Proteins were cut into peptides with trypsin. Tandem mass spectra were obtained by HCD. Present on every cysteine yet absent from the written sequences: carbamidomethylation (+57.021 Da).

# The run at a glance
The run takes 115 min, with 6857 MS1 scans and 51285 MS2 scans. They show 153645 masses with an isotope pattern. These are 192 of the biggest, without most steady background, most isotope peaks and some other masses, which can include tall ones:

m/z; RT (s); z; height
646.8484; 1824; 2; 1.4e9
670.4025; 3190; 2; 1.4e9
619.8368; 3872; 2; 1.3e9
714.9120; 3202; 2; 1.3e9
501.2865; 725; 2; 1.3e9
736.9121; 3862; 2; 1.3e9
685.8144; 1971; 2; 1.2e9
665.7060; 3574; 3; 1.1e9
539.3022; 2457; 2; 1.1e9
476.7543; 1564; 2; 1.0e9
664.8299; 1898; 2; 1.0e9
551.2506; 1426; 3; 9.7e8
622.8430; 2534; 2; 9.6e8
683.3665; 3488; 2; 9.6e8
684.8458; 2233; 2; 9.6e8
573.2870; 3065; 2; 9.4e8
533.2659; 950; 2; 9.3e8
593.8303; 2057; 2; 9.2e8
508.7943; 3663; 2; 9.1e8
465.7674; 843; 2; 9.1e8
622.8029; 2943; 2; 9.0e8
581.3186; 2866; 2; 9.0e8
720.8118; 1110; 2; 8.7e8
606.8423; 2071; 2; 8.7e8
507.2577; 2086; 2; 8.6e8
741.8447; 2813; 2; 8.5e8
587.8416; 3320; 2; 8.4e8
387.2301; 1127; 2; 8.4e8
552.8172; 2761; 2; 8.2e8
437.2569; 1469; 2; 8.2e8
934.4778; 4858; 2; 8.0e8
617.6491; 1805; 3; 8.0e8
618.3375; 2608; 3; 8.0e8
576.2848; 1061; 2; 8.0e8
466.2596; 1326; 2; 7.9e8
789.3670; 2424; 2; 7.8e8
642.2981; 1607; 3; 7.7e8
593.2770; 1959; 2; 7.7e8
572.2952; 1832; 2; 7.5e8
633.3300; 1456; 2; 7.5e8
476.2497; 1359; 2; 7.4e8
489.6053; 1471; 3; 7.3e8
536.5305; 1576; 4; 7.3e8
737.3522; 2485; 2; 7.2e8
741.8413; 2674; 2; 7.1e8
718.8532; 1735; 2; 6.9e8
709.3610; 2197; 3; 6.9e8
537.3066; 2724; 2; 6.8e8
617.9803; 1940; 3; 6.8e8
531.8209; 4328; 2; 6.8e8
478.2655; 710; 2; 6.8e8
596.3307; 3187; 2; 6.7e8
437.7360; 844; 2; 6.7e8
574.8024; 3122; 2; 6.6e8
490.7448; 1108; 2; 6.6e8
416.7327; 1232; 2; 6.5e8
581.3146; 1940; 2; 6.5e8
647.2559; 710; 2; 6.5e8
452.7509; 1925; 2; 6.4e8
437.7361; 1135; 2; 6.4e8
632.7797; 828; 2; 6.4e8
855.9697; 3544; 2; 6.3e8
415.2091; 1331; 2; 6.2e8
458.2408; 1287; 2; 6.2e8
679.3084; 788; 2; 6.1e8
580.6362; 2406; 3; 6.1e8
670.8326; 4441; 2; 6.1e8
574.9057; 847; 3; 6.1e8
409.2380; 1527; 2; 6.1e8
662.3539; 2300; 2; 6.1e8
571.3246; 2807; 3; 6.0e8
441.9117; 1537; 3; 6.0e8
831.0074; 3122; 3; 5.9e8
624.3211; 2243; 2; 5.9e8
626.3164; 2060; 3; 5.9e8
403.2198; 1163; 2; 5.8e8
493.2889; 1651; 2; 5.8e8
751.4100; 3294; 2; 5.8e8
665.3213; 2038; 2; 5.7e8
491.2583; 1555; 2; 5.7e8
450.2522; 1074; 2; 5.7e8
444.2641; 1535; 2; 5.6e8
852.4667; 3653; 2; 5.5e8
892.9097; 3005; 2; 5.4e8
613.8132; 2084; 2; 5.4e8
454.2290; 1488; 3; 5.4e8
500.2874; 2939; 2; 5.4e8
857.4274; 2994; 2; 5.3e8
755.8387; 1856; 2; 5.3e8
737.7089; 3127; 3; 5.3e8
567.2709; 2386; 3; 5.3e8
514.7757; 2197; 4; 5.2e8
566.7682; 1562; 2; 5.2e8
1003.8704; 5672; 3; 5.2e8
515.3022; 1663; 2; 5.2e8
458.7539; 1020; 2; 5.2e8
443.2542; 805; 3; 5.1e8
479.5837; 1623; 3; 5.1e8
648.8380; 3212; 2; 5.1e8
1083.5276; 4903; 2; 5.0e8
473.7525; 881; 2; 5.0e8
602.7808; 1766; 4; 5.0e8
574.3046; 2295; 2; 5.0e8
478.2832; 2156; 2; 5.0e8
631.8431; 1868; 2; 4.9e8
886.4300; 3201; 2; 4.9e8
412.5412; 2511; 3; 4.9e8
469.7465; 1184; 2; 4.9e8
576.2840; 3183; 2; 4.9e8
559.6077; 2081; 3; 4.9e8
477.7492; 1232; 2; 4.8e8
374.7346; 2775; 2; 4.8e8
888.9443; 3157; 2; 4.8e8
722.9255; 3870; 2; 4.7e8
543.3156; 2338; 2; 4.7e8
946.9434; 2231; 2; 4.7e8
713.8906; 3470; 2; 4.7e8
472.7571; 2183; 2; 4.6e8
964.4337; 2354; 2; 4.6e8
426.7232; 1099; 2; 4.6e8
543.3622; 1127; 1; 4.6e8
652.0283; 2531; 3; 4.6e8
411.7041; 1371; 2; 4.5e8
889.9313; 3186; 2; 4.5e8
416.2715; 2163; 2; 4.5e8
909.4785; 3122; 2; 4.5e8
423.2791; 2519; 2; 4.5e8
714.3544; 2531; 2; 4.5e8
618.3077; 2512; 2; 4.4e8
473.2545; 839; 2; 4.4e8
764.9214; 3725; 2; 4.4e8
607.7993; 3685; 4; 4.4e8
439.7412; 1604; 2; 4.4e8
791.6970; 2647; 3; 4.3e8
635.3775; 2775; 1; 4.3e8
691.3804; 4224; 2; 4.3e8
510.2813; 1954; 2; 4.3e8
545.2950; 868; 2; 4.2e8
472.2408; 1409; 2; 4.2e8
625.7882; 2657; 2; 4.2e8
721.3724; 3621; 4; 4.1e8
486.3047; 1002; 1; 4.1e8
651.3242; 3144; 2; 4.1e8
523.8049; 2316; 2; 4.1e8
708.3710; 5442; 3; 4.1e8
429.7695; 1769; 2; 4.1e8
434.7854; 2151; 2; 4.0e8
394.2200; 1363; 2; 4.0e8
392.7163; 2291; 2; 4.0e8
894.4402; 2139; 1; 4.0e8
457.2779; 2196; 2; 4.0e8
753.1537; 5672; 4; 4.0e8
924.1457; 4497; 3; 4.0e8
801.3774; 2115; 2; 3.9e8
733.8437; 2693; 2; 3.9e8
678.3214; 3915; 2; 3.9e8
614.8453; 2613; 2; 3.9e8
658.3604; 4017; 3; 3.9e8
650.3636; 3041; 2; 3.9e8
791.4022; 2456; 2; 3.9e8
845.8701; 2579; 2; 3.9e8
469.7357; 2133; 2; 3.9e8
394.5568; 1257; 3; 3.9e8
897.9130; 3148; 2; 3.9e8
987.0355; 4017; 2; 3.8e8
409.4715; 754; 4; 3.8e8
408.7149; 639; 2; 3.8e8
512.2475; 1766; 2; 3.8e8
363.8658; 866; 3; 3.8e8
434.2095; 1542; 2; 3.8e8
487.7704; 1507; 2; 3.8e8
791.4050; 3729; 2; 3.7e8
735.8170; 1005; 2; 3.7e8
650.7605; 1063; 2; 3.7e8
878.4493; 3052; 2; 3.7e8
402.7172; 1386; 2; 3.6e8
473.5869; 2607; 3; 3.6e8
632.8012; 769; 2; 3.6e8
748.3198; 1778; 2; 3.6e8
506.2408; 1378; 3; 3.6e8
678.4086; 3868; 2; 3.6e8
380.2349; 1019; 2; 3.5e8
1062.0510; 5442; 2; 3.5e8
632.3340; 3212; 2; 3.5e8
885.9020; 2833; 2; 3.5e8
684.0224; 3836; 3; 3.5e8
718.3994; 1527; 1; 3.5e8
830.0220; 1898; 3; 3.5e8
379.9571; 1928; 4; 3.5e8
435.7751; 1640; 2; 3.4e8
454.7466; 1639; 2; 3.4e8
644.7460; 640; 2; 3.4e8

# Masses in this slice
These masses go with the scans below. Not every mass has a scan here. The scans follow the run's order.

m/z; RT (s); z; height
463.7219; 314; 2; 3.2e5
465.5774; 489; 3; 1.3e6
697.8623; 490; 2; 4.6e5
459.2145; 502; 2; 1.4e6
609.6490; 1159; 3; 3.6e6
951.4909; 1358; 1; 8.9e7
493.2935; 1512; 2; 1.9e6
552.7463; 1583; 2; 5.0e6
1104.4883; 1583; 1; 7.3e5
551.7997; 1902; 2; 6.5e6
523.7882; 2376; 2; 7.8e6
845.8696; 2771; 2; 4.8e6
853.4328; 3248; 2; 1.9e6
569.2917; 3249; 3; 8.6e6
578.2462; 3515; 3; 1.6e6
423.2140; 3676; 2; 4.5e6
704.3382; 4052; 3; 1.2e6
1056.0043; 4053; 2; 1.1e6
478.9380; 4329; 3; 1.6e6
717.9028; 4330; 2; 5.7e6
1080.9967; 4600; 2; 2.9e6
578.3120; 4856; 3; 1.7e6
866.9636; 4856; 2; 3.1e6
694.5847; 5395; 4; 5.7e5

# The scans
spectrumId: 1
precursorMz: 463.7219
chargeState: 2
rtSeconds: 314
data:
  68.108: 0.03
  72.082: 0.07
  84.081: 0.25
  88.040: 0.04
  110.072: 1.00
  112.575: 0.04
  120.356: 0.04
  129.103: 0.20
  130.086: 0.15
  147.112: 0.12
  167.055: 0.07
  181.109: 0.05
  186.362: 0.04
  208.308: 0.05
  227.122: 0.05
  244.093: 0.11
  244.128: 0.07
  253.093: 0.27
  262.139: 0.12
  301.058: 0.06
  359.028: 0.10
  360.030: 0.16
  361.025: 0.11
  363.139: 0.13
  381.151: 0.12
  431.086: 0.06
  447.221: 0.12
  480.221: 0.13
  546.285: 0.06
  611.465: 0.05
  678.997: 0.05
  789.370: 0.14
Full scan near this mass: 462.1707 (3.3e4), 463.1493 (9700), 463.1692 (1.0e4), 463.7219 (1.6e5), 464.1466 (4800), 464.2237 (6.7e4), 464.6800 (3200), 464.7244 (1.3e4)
Interpretation: HDQVANDK (almost certain)
Fragment assignments:
ion	m/z
imm. V	72.082
imm. K-NH3	84.081
imm. D	88.040
imm. H	110.072
y1-H2O	129.103
y1-NH3	130.086
y1	147.112
internal-DQ	244.093
y2-H2O	244.128
b2	253.093
y2	262.139
b3-H2O	363.139
b3	381.151
y4	447.221
b4	480.221
y5	546.285
y7	789.370

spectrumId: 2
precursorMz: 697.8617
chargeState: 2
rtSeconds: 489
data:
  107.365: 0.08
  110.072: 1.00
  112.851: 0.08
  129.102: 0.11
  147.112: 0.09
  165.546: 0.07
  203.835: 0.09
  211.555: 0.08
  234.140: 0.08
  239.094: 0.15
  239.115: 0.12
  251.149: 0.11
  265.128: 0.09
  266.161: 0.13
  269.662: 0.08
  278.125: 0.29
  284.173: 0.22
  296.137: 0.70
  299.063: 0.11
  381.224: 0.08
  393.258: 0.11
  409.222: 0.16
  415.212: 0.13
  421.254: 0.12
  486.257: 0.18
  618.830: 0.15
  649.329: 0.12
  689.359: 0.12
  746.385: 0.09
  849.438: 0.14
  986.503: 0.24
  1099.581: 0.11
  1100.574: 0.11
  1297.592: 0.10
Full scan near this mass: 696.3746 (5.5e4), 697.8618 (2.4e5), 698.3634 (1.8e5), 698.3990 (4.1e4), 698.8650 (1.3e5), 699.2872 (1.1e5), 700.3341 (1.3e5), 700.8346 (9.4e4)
Interpretation: ASHLHTVYTTHK (almost certain)
Fragment assignments:
ion	m/z
imm. H	110.072
y1-H2O	129.102
y1	147.112
internal-HT	239.115
internal-HL	251.149
y2-H2O	266.161
b3-H2O	278.125
y2	284.173
b3	296.137
a4	381.224
b4	409.222
y10++	618.830
y5	649.329
parent-NH3++	689.359
b7	746.385
y7	849.438
y8	986.503
y9	1099.581

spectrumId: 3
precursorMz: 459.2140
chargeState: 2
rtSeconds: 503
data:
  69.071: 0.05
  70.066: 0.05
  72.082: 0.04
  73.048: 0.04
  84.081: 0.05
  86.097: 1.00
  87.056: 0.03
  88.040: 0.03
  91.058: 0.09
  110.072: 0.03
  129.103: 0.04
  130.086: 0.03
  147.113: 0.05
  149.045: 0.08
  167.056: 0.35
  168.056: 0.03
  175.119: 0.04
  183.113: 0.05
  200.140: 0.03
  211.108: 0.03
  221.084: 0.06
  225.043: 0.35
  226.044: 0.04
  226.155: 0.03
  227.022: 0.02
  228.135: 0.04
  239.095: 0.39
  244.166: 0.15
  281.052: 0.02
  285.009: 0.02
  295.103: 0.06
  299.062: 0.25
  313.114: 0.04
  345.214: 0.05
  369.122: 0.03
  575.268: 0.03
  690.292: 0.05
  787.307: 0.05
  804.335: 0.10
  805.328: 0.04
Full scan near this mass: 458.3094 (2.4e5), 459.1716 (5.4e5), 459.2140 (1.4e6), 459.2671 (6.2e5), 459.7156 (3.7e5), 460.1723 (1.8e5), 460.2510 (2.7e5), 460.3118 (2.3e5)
Interpretation: INDDDTPK (almost certain)
Fragment assignments:
ion	m/z
imm. P	70.066
imm. K-NH3	84.081
imm. L/I	86.097
imm. N	87.056
imm. D	88.040
y1-H2O	129.103
y1-NH3	130.086
y1	147.113
a2	200.140
b2-NH3	211.108
y2-H2O	226.155
b2	228.135
y2	244.166
y3	345.214
y5	575.268
y6	690.292
y7-NH3	787.307
y7	804.335

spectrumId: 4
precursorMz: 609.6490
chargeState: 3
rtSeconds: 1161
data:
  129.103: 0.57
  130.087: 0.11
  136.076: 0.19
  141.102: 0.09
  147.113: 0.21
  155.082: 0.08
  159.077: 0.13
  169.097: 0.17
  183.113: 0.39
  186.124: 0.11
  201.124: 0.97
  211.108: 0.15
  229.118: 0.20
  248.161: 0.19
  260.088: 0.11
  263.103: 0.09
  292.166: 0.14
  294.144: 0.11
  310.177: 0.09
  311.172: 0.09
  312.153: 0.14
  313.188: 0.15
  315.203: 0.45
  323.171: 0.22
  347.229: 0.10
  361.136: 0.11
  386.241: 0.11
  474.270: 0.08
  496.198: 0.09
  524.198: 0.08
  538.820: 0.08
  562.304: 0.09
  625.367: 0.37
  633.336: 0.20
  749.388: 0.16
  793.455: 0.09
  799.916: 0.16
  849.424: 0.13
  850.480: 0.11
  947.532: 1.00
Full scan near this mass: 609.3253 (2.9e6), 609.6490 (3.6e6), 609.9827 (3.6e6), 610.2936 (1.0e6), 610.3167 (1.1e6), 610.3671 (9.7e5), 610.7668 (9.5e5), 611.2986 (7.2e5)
Interpretation: EVTGSDYKPGPAPAAAPAK (almost certain)
Fragment assignments:
ion	m/z
y1-H2O	129.103
y1-NH3	130.087
imm. Y	136.076
internal-PA-CO	141.102
y1	147.113
internal-PG	155.082
internal-TG	159.077
internal-PA	169.097
a2	201.124
b2-H2O	211.108
b2	229.118
internal-GSD	260.088
internal-YK	292.166
internal-APAA	311.172
b3-H2O	312.153
y7++	313.188
y3	315.203
internal-PGPA	323.171
internal-TGSD	361.136
y4	386.241
y11++	474.270
y7	625.367
y16++	749.388
y9	793.455
y17++	799.916
y10	850.480
y11	947.532

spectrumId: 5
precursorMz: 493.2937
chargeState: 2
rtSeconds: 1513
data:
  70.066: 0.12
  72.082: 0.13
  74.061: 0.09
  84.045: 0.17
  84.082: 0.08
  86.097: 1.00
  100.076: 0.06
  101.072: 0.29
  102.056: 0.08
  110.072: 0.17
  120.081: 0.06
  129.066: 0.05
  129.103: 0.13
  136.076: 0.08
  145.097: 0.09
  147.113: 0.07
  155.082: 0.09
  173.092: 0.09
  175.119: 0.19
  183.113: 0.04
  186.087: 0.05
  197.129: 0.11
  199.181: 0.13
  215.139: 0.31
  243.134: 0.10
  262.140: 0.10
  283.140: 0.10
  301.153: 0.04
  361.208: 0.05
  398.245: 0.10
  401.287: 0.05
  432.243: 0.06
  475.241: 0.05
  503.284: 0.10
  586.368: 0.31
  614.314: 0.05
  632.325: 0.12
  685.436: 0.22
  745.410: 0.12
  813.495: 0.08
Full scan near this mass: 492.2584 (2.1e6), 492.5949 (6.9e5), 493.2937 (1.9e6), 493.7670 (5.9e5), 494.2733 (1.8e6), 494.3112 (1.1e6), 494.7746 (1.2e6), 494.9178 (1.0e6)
Interpretation: ATQVGQILR (almost certain)
Fragment assignments:
ion	m/z
imm. V	72.082
imm. T	74.061
imm. Q-NH3	84.045
imm. L/I	86.097
imm. Q	101.072
a2	145.097
b2-H2O	155.082
b2	173.092
y1	175.119
internal-GQ	186.087
b3-H2O	283.140
b3	301.153
y3	401.287
y5	586.368
y6	685.436
y7	813.495
Likely also present: EIIEAAVDK, charge 2, m/z 494.27; its peaks: y1 147.113, b2 243.134, y2 262.140, y3 361.208, y4 432.243, y5 503.284, y6 632.325, y7 745.410

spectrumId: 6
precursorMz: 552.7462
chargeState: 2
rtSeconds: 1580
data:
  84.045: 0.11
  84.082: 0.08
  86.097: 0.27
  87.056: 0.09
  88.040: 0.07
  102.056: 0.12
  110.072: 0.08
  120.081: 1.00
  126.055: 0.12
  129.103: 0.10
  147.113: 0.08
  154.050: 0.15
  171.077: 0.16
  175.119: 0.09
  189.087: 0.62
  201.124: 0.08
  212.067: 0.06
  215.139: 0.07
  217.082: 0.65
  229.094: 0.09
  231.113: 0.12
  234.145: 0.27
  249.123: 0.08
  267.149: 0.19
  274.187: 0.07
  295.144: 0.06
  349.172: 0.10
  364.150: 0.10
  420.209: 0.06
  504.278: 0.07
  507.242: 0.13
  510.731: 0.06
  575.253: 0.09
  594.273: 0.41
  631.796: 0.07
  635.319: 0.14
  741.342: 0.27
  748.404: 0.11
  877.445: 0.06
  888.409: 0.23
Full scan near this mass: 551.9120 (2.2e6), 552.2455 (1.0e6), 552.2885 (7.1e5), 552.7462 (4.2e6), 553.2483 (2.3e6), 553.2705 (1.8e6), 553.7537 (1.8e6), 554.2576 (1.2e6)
Interpretation: SEFFSSADSK (almost certain)
Fragment assignments:
ion	m/z
imm. E-H2O	84.045
imm. K-NH3	84.082
imm. D	88.040
imm. E	102.056
imm. F	120.081
y1-H2O	129.103
y1	147.113
a2	189.087
b2	217.082
y2	234.145
internal-FF-CO	267.149
internal-FF	295.144
y3	349.172
b3	364.150
y4	420.209
y5	507.242
y6	594.273
y7	741.342
y8	888.409
Likely also present: NNELMTEVR, charge 2, m/z 553.27; its peaks: y1 175.119, b2 229.094, y2 274.187, y4 504.278, y5 635.319, y6 748.404, y7 877.445

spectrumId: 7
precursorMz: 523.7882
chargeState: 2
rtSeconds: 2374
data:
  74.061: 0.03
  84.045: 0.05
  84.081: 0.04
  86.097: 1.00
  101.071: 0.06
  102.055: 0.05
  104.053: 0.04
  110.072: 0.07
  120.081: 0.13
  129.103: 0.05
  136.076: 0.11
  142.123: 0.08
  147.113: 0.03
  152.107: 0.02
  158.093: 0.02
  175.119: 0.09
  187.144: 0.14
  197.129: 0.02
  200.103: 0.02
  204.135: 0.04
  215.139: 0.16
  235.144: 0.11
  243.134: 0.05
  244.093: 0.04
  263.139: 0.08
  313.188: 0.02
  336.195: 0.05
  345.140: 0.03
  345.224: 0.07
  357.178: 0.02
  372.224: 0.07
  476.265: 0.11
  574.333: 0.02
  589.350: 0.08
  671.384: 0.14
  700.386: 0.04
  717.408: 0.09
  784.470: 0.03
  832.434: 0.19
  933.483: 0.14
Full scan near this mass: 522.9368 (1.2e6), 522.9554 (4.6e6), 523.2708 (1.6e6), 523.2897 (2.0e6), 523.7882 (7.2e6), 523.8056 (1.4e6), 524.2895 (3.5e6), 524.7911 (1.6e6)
Interpretation: ITDQLMGLR (almost certain)
Fragment assignments:
ion	m/z
imm. T	74.061
imm. Q-NH3	84.045
imm. L/I	86.097
imm. Q	101.071
imm. M	104.053
y1-NH3	158.093
y1	175.119
a2	187.144
b2-H2O	197.129
b2	215.139
internal-DQ	244.093
internal-TDQ	345.140
y3	345.224
internal-DQL	357.178
y4	476.265
y5	589.350
y6-NH3	700.386
y6	717.408
y7	832.434
y8	933.483

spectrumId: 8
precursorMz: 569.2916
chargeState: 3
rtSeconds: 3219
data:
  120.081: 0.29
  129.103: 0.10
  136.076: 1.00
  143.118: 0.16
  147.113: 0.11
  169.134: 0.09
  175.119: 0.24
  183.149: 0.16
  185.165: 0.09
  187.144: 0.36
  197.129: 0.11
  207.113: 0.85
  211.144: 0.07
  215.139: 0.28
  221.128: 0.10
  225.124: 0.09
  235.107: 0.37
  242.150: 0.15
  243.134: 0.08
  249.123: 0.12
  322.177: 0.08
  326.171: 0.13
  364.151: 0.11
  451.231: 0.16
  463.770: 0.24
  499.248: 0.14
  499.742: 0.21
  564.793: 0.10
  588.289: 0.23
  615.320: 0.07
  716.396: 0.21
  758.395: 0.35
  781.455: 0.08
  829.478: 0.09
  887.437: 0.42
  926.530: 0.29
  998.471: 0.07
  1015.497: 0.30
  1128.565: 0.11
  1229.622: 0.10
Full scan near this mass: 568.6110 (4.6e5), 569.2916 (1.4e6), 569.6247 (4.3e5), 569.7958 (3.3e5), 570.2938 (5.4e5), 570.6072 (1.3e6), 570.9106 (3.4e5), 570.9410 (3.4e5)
Interpretation: AYELTLQEGLHFER (almost certain)
Fragment assignments:
ion	m/z
imm. F	120.081
imm. Y	136.076
y1	175.119
internal-LT-CO	187.144
internal-LT-H2O	197.129
a2	207.113
internal-LT	215.139
internal-EL-H2O	225.124
b2	235.107
internal-LQ	242.150
internal-EL	243.134
b3	364.151
y3	451.231
y8-H2O++	499.248
y8-NH3++	499.742
y9++	564.793
y4	588.289
y10++	615.320
y6	758.395
y7	887.437
y8-NH3	998.471
y8	1015.497
y10	1229.622

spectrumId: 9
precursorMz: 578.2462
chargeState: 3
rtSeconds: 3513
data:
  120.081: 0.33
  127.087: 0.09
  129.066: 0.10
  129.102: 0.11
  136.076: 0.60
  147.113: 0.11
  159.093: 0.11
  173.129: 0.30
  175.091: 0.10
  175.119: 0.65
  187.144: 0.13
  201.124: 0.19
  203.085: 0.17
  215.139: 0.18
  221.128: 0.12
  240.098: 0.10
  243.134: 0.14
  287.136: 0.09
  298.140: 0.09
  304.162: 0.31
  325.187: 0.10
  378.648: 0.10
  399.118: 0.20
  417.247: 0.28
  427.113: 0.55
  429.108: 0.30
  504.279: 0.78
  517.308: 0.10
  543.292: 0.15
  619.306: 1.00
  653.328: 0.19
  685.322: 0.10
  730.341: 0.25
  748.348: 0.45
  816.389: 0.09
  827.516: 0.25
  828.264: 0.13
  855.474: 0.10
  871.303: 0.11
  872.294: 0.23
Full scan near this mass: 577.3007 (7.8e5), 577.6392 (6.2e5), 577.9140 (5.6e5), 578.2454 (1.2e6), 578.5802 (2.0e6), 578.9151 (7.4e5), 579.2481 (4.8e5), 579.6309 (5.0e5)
Interpretation: unassigned

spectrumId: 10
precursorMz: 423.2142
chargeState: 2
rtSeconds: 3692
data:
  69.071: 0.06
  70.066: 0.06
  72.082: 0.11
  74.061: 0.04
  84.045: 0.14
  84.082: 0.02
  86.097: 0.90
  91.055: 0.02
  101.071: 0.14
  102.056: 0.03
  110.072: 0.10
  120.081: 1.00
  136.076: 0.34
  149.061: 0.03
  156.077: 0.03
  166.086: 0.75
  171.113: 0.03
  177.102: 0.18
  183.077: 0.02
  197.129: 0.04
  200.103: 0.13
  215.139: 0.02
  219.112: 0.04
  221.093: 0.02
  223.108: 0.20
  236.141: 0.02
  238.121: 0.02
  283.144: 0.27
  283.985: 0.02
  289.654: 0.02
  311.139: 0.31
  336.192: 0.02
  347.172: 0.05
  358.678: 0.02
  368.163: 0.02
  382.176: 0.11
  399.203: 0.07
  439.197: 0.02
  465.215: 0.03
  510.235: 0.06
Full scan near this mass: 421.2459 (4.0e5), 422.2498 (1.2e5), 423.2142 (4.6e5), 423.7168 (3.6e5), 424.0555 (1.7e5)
Interpretation: YFAQIGF (highly likely)
Fragment assignments:
ion	m/z
imm. Q-NH3	84.045
imm. L/I	86.097
imm. Q	101.071
imm. F	120.081
imm. Y	136.076
y1	166.086
internal-IG	171.113
internal-AQ	200.103
internal-FA	219.112
y2	223.108
a2	283.144
b2	311.139
y3	336.192
internal-FAQ	347.172
b3	382.176
b4	510.235

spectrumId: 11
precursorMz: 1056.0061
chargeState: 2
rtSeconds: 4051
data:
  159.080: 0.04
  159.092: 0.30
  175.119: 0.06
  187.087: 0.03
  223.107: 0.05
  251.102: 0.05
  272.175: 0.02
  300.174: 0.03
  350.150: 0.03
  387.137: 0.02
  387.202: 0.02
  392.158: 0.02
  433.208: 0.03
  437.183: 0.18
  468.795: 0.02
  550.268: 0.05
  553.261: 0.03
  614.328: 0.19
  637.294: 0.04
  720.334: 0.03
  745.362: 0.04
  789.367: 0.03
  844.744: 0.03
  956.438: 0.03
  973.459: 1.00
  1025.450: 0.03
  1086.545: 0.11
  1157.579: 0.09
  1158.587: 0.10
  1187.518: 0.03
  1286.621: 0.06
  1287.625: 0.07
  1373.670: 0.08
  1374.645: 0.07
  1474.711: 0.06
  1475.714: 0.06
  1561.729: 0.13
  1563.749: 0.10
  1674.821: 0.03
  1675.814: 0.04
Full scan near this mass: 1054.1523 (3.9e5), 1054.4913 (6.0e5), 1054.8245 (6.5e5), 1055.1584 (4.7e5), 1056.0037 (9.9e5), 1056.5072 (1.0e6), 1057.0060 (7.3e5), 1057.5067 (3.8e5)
Interpretation: SYWLSTSEAIPMMPVNER (almost certain)
Fragment assignments:
ion	m/z
imm. W	159.092
y1	175.119
a2	223.107
b2	251.102
internal-YW	350.150
internal-WLS	387.202
b3	437.183
b4	550.268
y5	614.328
b5	637.294
b6-H2O	720.334
y6	745.362
y8-NH3	956.438
y8	973.459
b9	1025.450
y9	1086.545
y10	1157.579
y10 M+1	1158.587
y11	1286.621
y11 M+1	1287.625
y12	1373.670
y13	1474.711
y13 M+1	1475.714
y14	1561.729
y15	1674.821
b15-H2O	1675.814

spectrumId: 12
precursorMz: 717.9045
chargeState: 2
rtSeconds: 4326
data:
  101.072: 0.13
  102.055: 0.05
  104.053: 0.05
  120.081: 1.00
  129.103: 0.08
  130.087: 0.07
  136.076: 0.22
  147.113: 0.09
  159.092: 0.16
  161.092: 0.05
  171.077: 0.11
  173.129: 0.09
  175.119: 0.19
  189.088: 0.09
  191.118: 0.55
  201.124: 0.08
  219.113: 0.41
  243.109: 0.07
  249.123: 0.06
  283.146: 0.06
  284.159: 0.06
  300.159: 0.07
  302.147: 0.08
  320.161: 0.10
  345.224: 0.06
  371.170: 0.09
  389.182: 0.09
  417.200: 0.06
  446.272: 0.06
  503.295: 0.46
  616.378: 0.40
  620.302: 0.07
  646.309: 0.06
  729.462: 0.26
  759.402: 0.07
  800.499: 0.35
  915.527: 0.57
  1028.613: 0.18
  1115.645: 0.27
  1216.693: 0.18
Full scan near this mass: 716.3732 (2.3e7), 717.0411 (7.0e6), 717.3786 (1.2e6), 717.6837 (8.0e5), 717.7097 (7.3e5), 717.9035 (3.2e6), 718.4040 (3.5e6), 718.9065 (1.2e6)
Interpretation: AFTSLDALLGTGLR (almost certain)
Fragment assignments:
ion	m/z
imm. F	120.081
internal-TS-CO	161.092
internal-TS-H2O	171.077
internal-SL-CO	173.129
y1	175.119
internal-TS	189.088
a2	191.118
internal-SL	201.124
b2	219.113
internal-FT	249.123
internal-LDA	300.159
b3-H2O	302.147
b3	320.161
y3	345.224
b4-H2O	389.182
internal-TSLD	417.200
y4	446.272
y5	503.295
y6	616.378
y7	729.462
y8	800.499
y9	915.527
y10	1028.613
y11	1115.645
y12	1216.693

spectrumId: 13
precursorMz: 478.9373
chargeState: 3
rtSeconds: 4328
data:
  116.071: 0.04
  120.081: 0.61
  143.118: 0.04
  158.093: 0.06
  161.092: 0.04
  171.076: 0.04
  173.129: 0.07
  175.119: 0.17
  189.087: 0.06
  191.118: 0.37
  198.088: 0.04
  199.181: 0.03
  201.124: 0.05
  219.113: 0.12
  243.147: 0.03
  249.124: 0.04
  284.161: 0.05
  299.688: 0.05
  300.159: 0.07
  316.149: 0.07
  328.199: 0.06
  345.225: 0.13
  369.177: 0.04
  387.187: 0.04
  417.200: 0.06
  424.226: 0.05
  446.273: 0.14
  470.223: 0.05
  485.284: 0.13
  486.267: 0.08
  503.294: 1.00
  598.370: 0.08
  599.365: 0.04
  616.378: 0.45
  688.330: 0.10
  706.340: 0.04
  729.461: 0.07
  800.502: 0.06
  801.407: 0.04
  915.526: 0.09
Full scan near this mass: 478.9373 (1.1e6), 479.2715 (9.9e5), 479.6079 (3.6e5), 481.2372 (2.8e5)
The same neutral mass as scan 12, at another charge and at about the same time. Recurring here: that scan's y1, y3, y4, y5, y6, y7, y8 and y9.
Interpretation: AFTSLDALLGTGLR (almost certain)
Fragment assignments:
ion	m/z
imm. F	120.081
y1-NH3	158.093
internal-TS-CO	161.092
internal-TS-H2O	171.076
internal-SL-CO	173.129
y1	175.119
internal-TS	189.087
a2	191.118
internal-SL	201.124
b2	219.113
y5-H2O++	243.147
internal-FT	249.124
y6-H2O++	299.688
internal-LDA	300.159
internal-SLD	316.149
y3-NH3	328.199
y3	345.225
internal-SLDA	387.187
internal-TSLD	417.200
y4	446.273
y5-H2O	485.284
y5-NH3	486.267
y5	503.294
y6-H2O	598.370
y6	616.378
b7-H2O	688.330
b7	706.340
y7	729.461
y8	800.502
y9	915.526

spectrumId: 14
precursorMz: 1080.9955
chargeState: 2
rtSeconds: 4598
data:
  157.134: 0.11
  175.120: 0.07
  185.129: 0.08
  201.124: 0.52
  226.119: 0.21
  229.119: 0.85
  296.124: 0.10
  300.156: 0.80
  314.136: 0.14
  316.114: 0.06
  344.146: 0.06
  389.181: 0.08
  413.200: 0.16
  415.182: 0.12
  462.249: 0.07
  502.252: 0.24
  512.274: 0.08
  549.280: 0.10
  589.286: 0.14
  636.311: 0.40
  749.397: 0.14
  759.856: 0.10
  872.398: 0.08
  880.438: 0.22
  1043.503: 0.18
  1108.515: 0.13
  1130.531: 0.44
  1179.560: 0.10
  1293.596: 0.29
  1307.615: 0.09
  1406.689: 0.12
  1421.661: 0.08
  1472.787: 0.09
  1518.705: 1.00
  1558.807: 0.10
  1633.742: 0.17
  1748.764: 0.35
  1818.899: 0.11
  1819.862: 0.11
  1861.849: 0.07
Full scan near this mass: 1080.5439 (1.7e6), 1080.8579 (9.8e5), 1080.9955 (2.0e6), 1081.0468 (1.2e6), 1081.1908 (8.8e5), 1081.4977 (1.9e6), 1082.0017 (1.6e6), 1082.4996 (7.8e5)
Interpretation: DLAIDDPQYSYMISSWTR (highly likely)
Fragment assignments:
ion	m/z
internal-LA-CO	157.134
y1	175.120
internal-LA	185.129
a2	201.124
internal-PQ	226.119
b2	229.119
b3	300.156
internal-IDD	344.146
internal-PQY	389.181
internal-AIDD	415.182
y3	462.249
y4	549.280
y5	636.311
y6	749.397
y12++	759.856
y7	880.438
y8	1043.503
y9	1130.531
y10	1293.596
y11	1421.661
y12	1518.705
y13	1633.742
y14	1748.764
y15	1861.849
Likely also present: DLLPSEVVQAYQDLSPEEK, charge 2, m/z 1080.54; its peaks: y4 502.252, y5 589.286, y9 1108.515, y10 1179.560, y11 1307.615, y12 1406.689

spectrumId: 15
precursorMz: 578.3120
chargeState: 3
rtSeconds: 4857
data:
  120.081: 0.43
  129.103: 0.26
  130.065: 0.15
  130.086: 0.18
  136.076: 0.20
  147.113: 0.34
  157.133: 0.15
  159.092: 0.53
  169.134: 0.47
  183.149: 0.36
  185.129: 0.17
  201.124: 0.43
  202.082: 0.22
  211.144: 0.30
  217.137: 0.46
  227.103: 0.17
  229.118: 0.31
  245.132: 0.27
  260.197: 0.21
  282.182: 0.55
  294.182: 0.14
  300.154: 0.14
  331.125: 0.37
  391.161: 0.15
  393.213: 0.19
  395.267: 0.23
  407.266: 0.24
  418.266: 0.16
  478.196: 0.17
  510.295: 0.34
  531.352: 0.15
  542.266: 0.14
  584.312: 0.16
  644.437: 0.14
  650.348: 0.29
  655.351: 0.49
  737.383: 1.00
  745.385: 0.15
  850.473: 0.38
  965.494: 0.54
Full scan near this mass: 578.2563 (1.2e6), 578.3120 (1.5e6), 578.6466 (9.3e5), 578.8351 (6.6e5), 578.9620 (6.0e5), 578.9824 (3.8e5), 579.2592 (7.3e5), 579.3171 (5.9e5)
Interpretation: LMEPLALDLSNEFLK (almost certain)
Fragment assignments:
ion	m/z
imm. F	120.081
y1-H2O	129.103
y1-NH3	130.086
y1	147.113
internal-LA-CO	157.133
internal-PL-CO	183.149
internal-LA	185.129
internal-LS	201.124
internal-SN	202.082
internal-PL	211.144
a2	217.137
internal-EP	227.103
internal-LD	229.118
b2	245.132
y2	260.197
internal-PLA	282.182
internal-ALD	300.154
internal-SNE	331.125
internal-NEF	391.161
internal-PLAL	395.267
y3	407.266
internal-SNEF	478.196
internal-PLALD	510.295
b5	584.312
y5	650.348
b6	655.351
y6	737.383
y7	850.473
y8	965.494

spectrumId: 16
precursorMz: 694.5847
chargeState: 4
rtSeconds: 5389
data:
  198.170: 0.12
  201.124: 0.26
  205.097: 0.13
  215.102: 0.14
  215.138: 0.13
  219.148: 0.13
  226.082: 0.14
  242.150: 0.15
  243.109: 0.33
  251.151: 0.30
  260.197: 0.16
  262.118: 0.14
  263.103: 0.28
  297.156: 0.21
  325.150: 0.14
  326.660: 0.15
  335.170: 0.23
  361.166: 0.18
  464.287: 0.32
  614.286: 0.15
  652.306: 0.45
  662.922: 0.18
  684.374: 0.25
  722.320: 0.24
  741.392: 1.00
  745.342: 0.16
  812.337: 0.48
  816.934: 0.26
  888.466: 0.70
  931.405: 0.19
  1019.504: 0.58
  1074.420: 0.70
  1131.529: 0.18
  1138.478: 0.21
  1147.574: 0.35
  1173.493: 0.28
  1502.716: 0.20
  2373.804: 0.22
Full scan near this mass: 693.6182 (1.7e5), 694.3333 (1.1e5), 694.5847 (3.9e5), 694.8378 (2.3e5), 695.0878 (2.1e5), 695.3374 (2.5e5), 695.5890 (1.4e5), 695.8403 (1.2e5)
Interpretation: unidentified

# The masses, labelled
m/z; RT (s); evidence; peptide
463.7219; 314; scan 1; HDQVANDK
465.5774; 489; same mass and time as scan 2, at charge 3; ASHLHTVYTTHK
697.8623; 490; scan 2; ASHLHTVYTTHK
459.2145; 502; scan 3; INDDDTPK
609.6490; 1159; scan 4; EVTGSDYKPGPAPAAAPAK
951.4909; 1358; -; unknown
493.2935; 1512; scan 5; ATQVGQILR
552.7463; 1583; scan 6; SEFFSSADSK
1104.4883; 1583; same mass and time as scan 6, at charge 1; SEFFSSADSK
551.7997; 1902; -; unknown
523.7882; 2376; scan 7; ITDQLMGLR
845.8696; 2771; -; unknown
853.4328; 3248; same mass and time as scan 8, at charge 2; AYELTLQEGLHFER
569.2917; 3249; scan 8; AYELTLQEGLHFER
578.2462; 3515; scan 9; unknown
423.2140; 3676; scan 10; YFAQIGF
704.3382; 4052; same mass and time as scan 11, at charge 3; SYWLSTSEAIPMMPVNER
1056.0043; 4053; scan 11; SYWLSTSEAIPMMPVNER
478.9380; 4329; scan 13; AFTSLDALLGTGLR
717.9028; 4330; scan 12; AFTSLDALLGTGLR
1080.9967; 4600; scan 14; DLAIDDPQYSYMISSWTR
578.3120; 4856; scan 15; LMEPLALDLSNEFLK
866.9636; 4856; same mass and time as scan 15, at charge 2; LMEPLALDLSNEFLK
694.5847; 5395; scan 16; unknown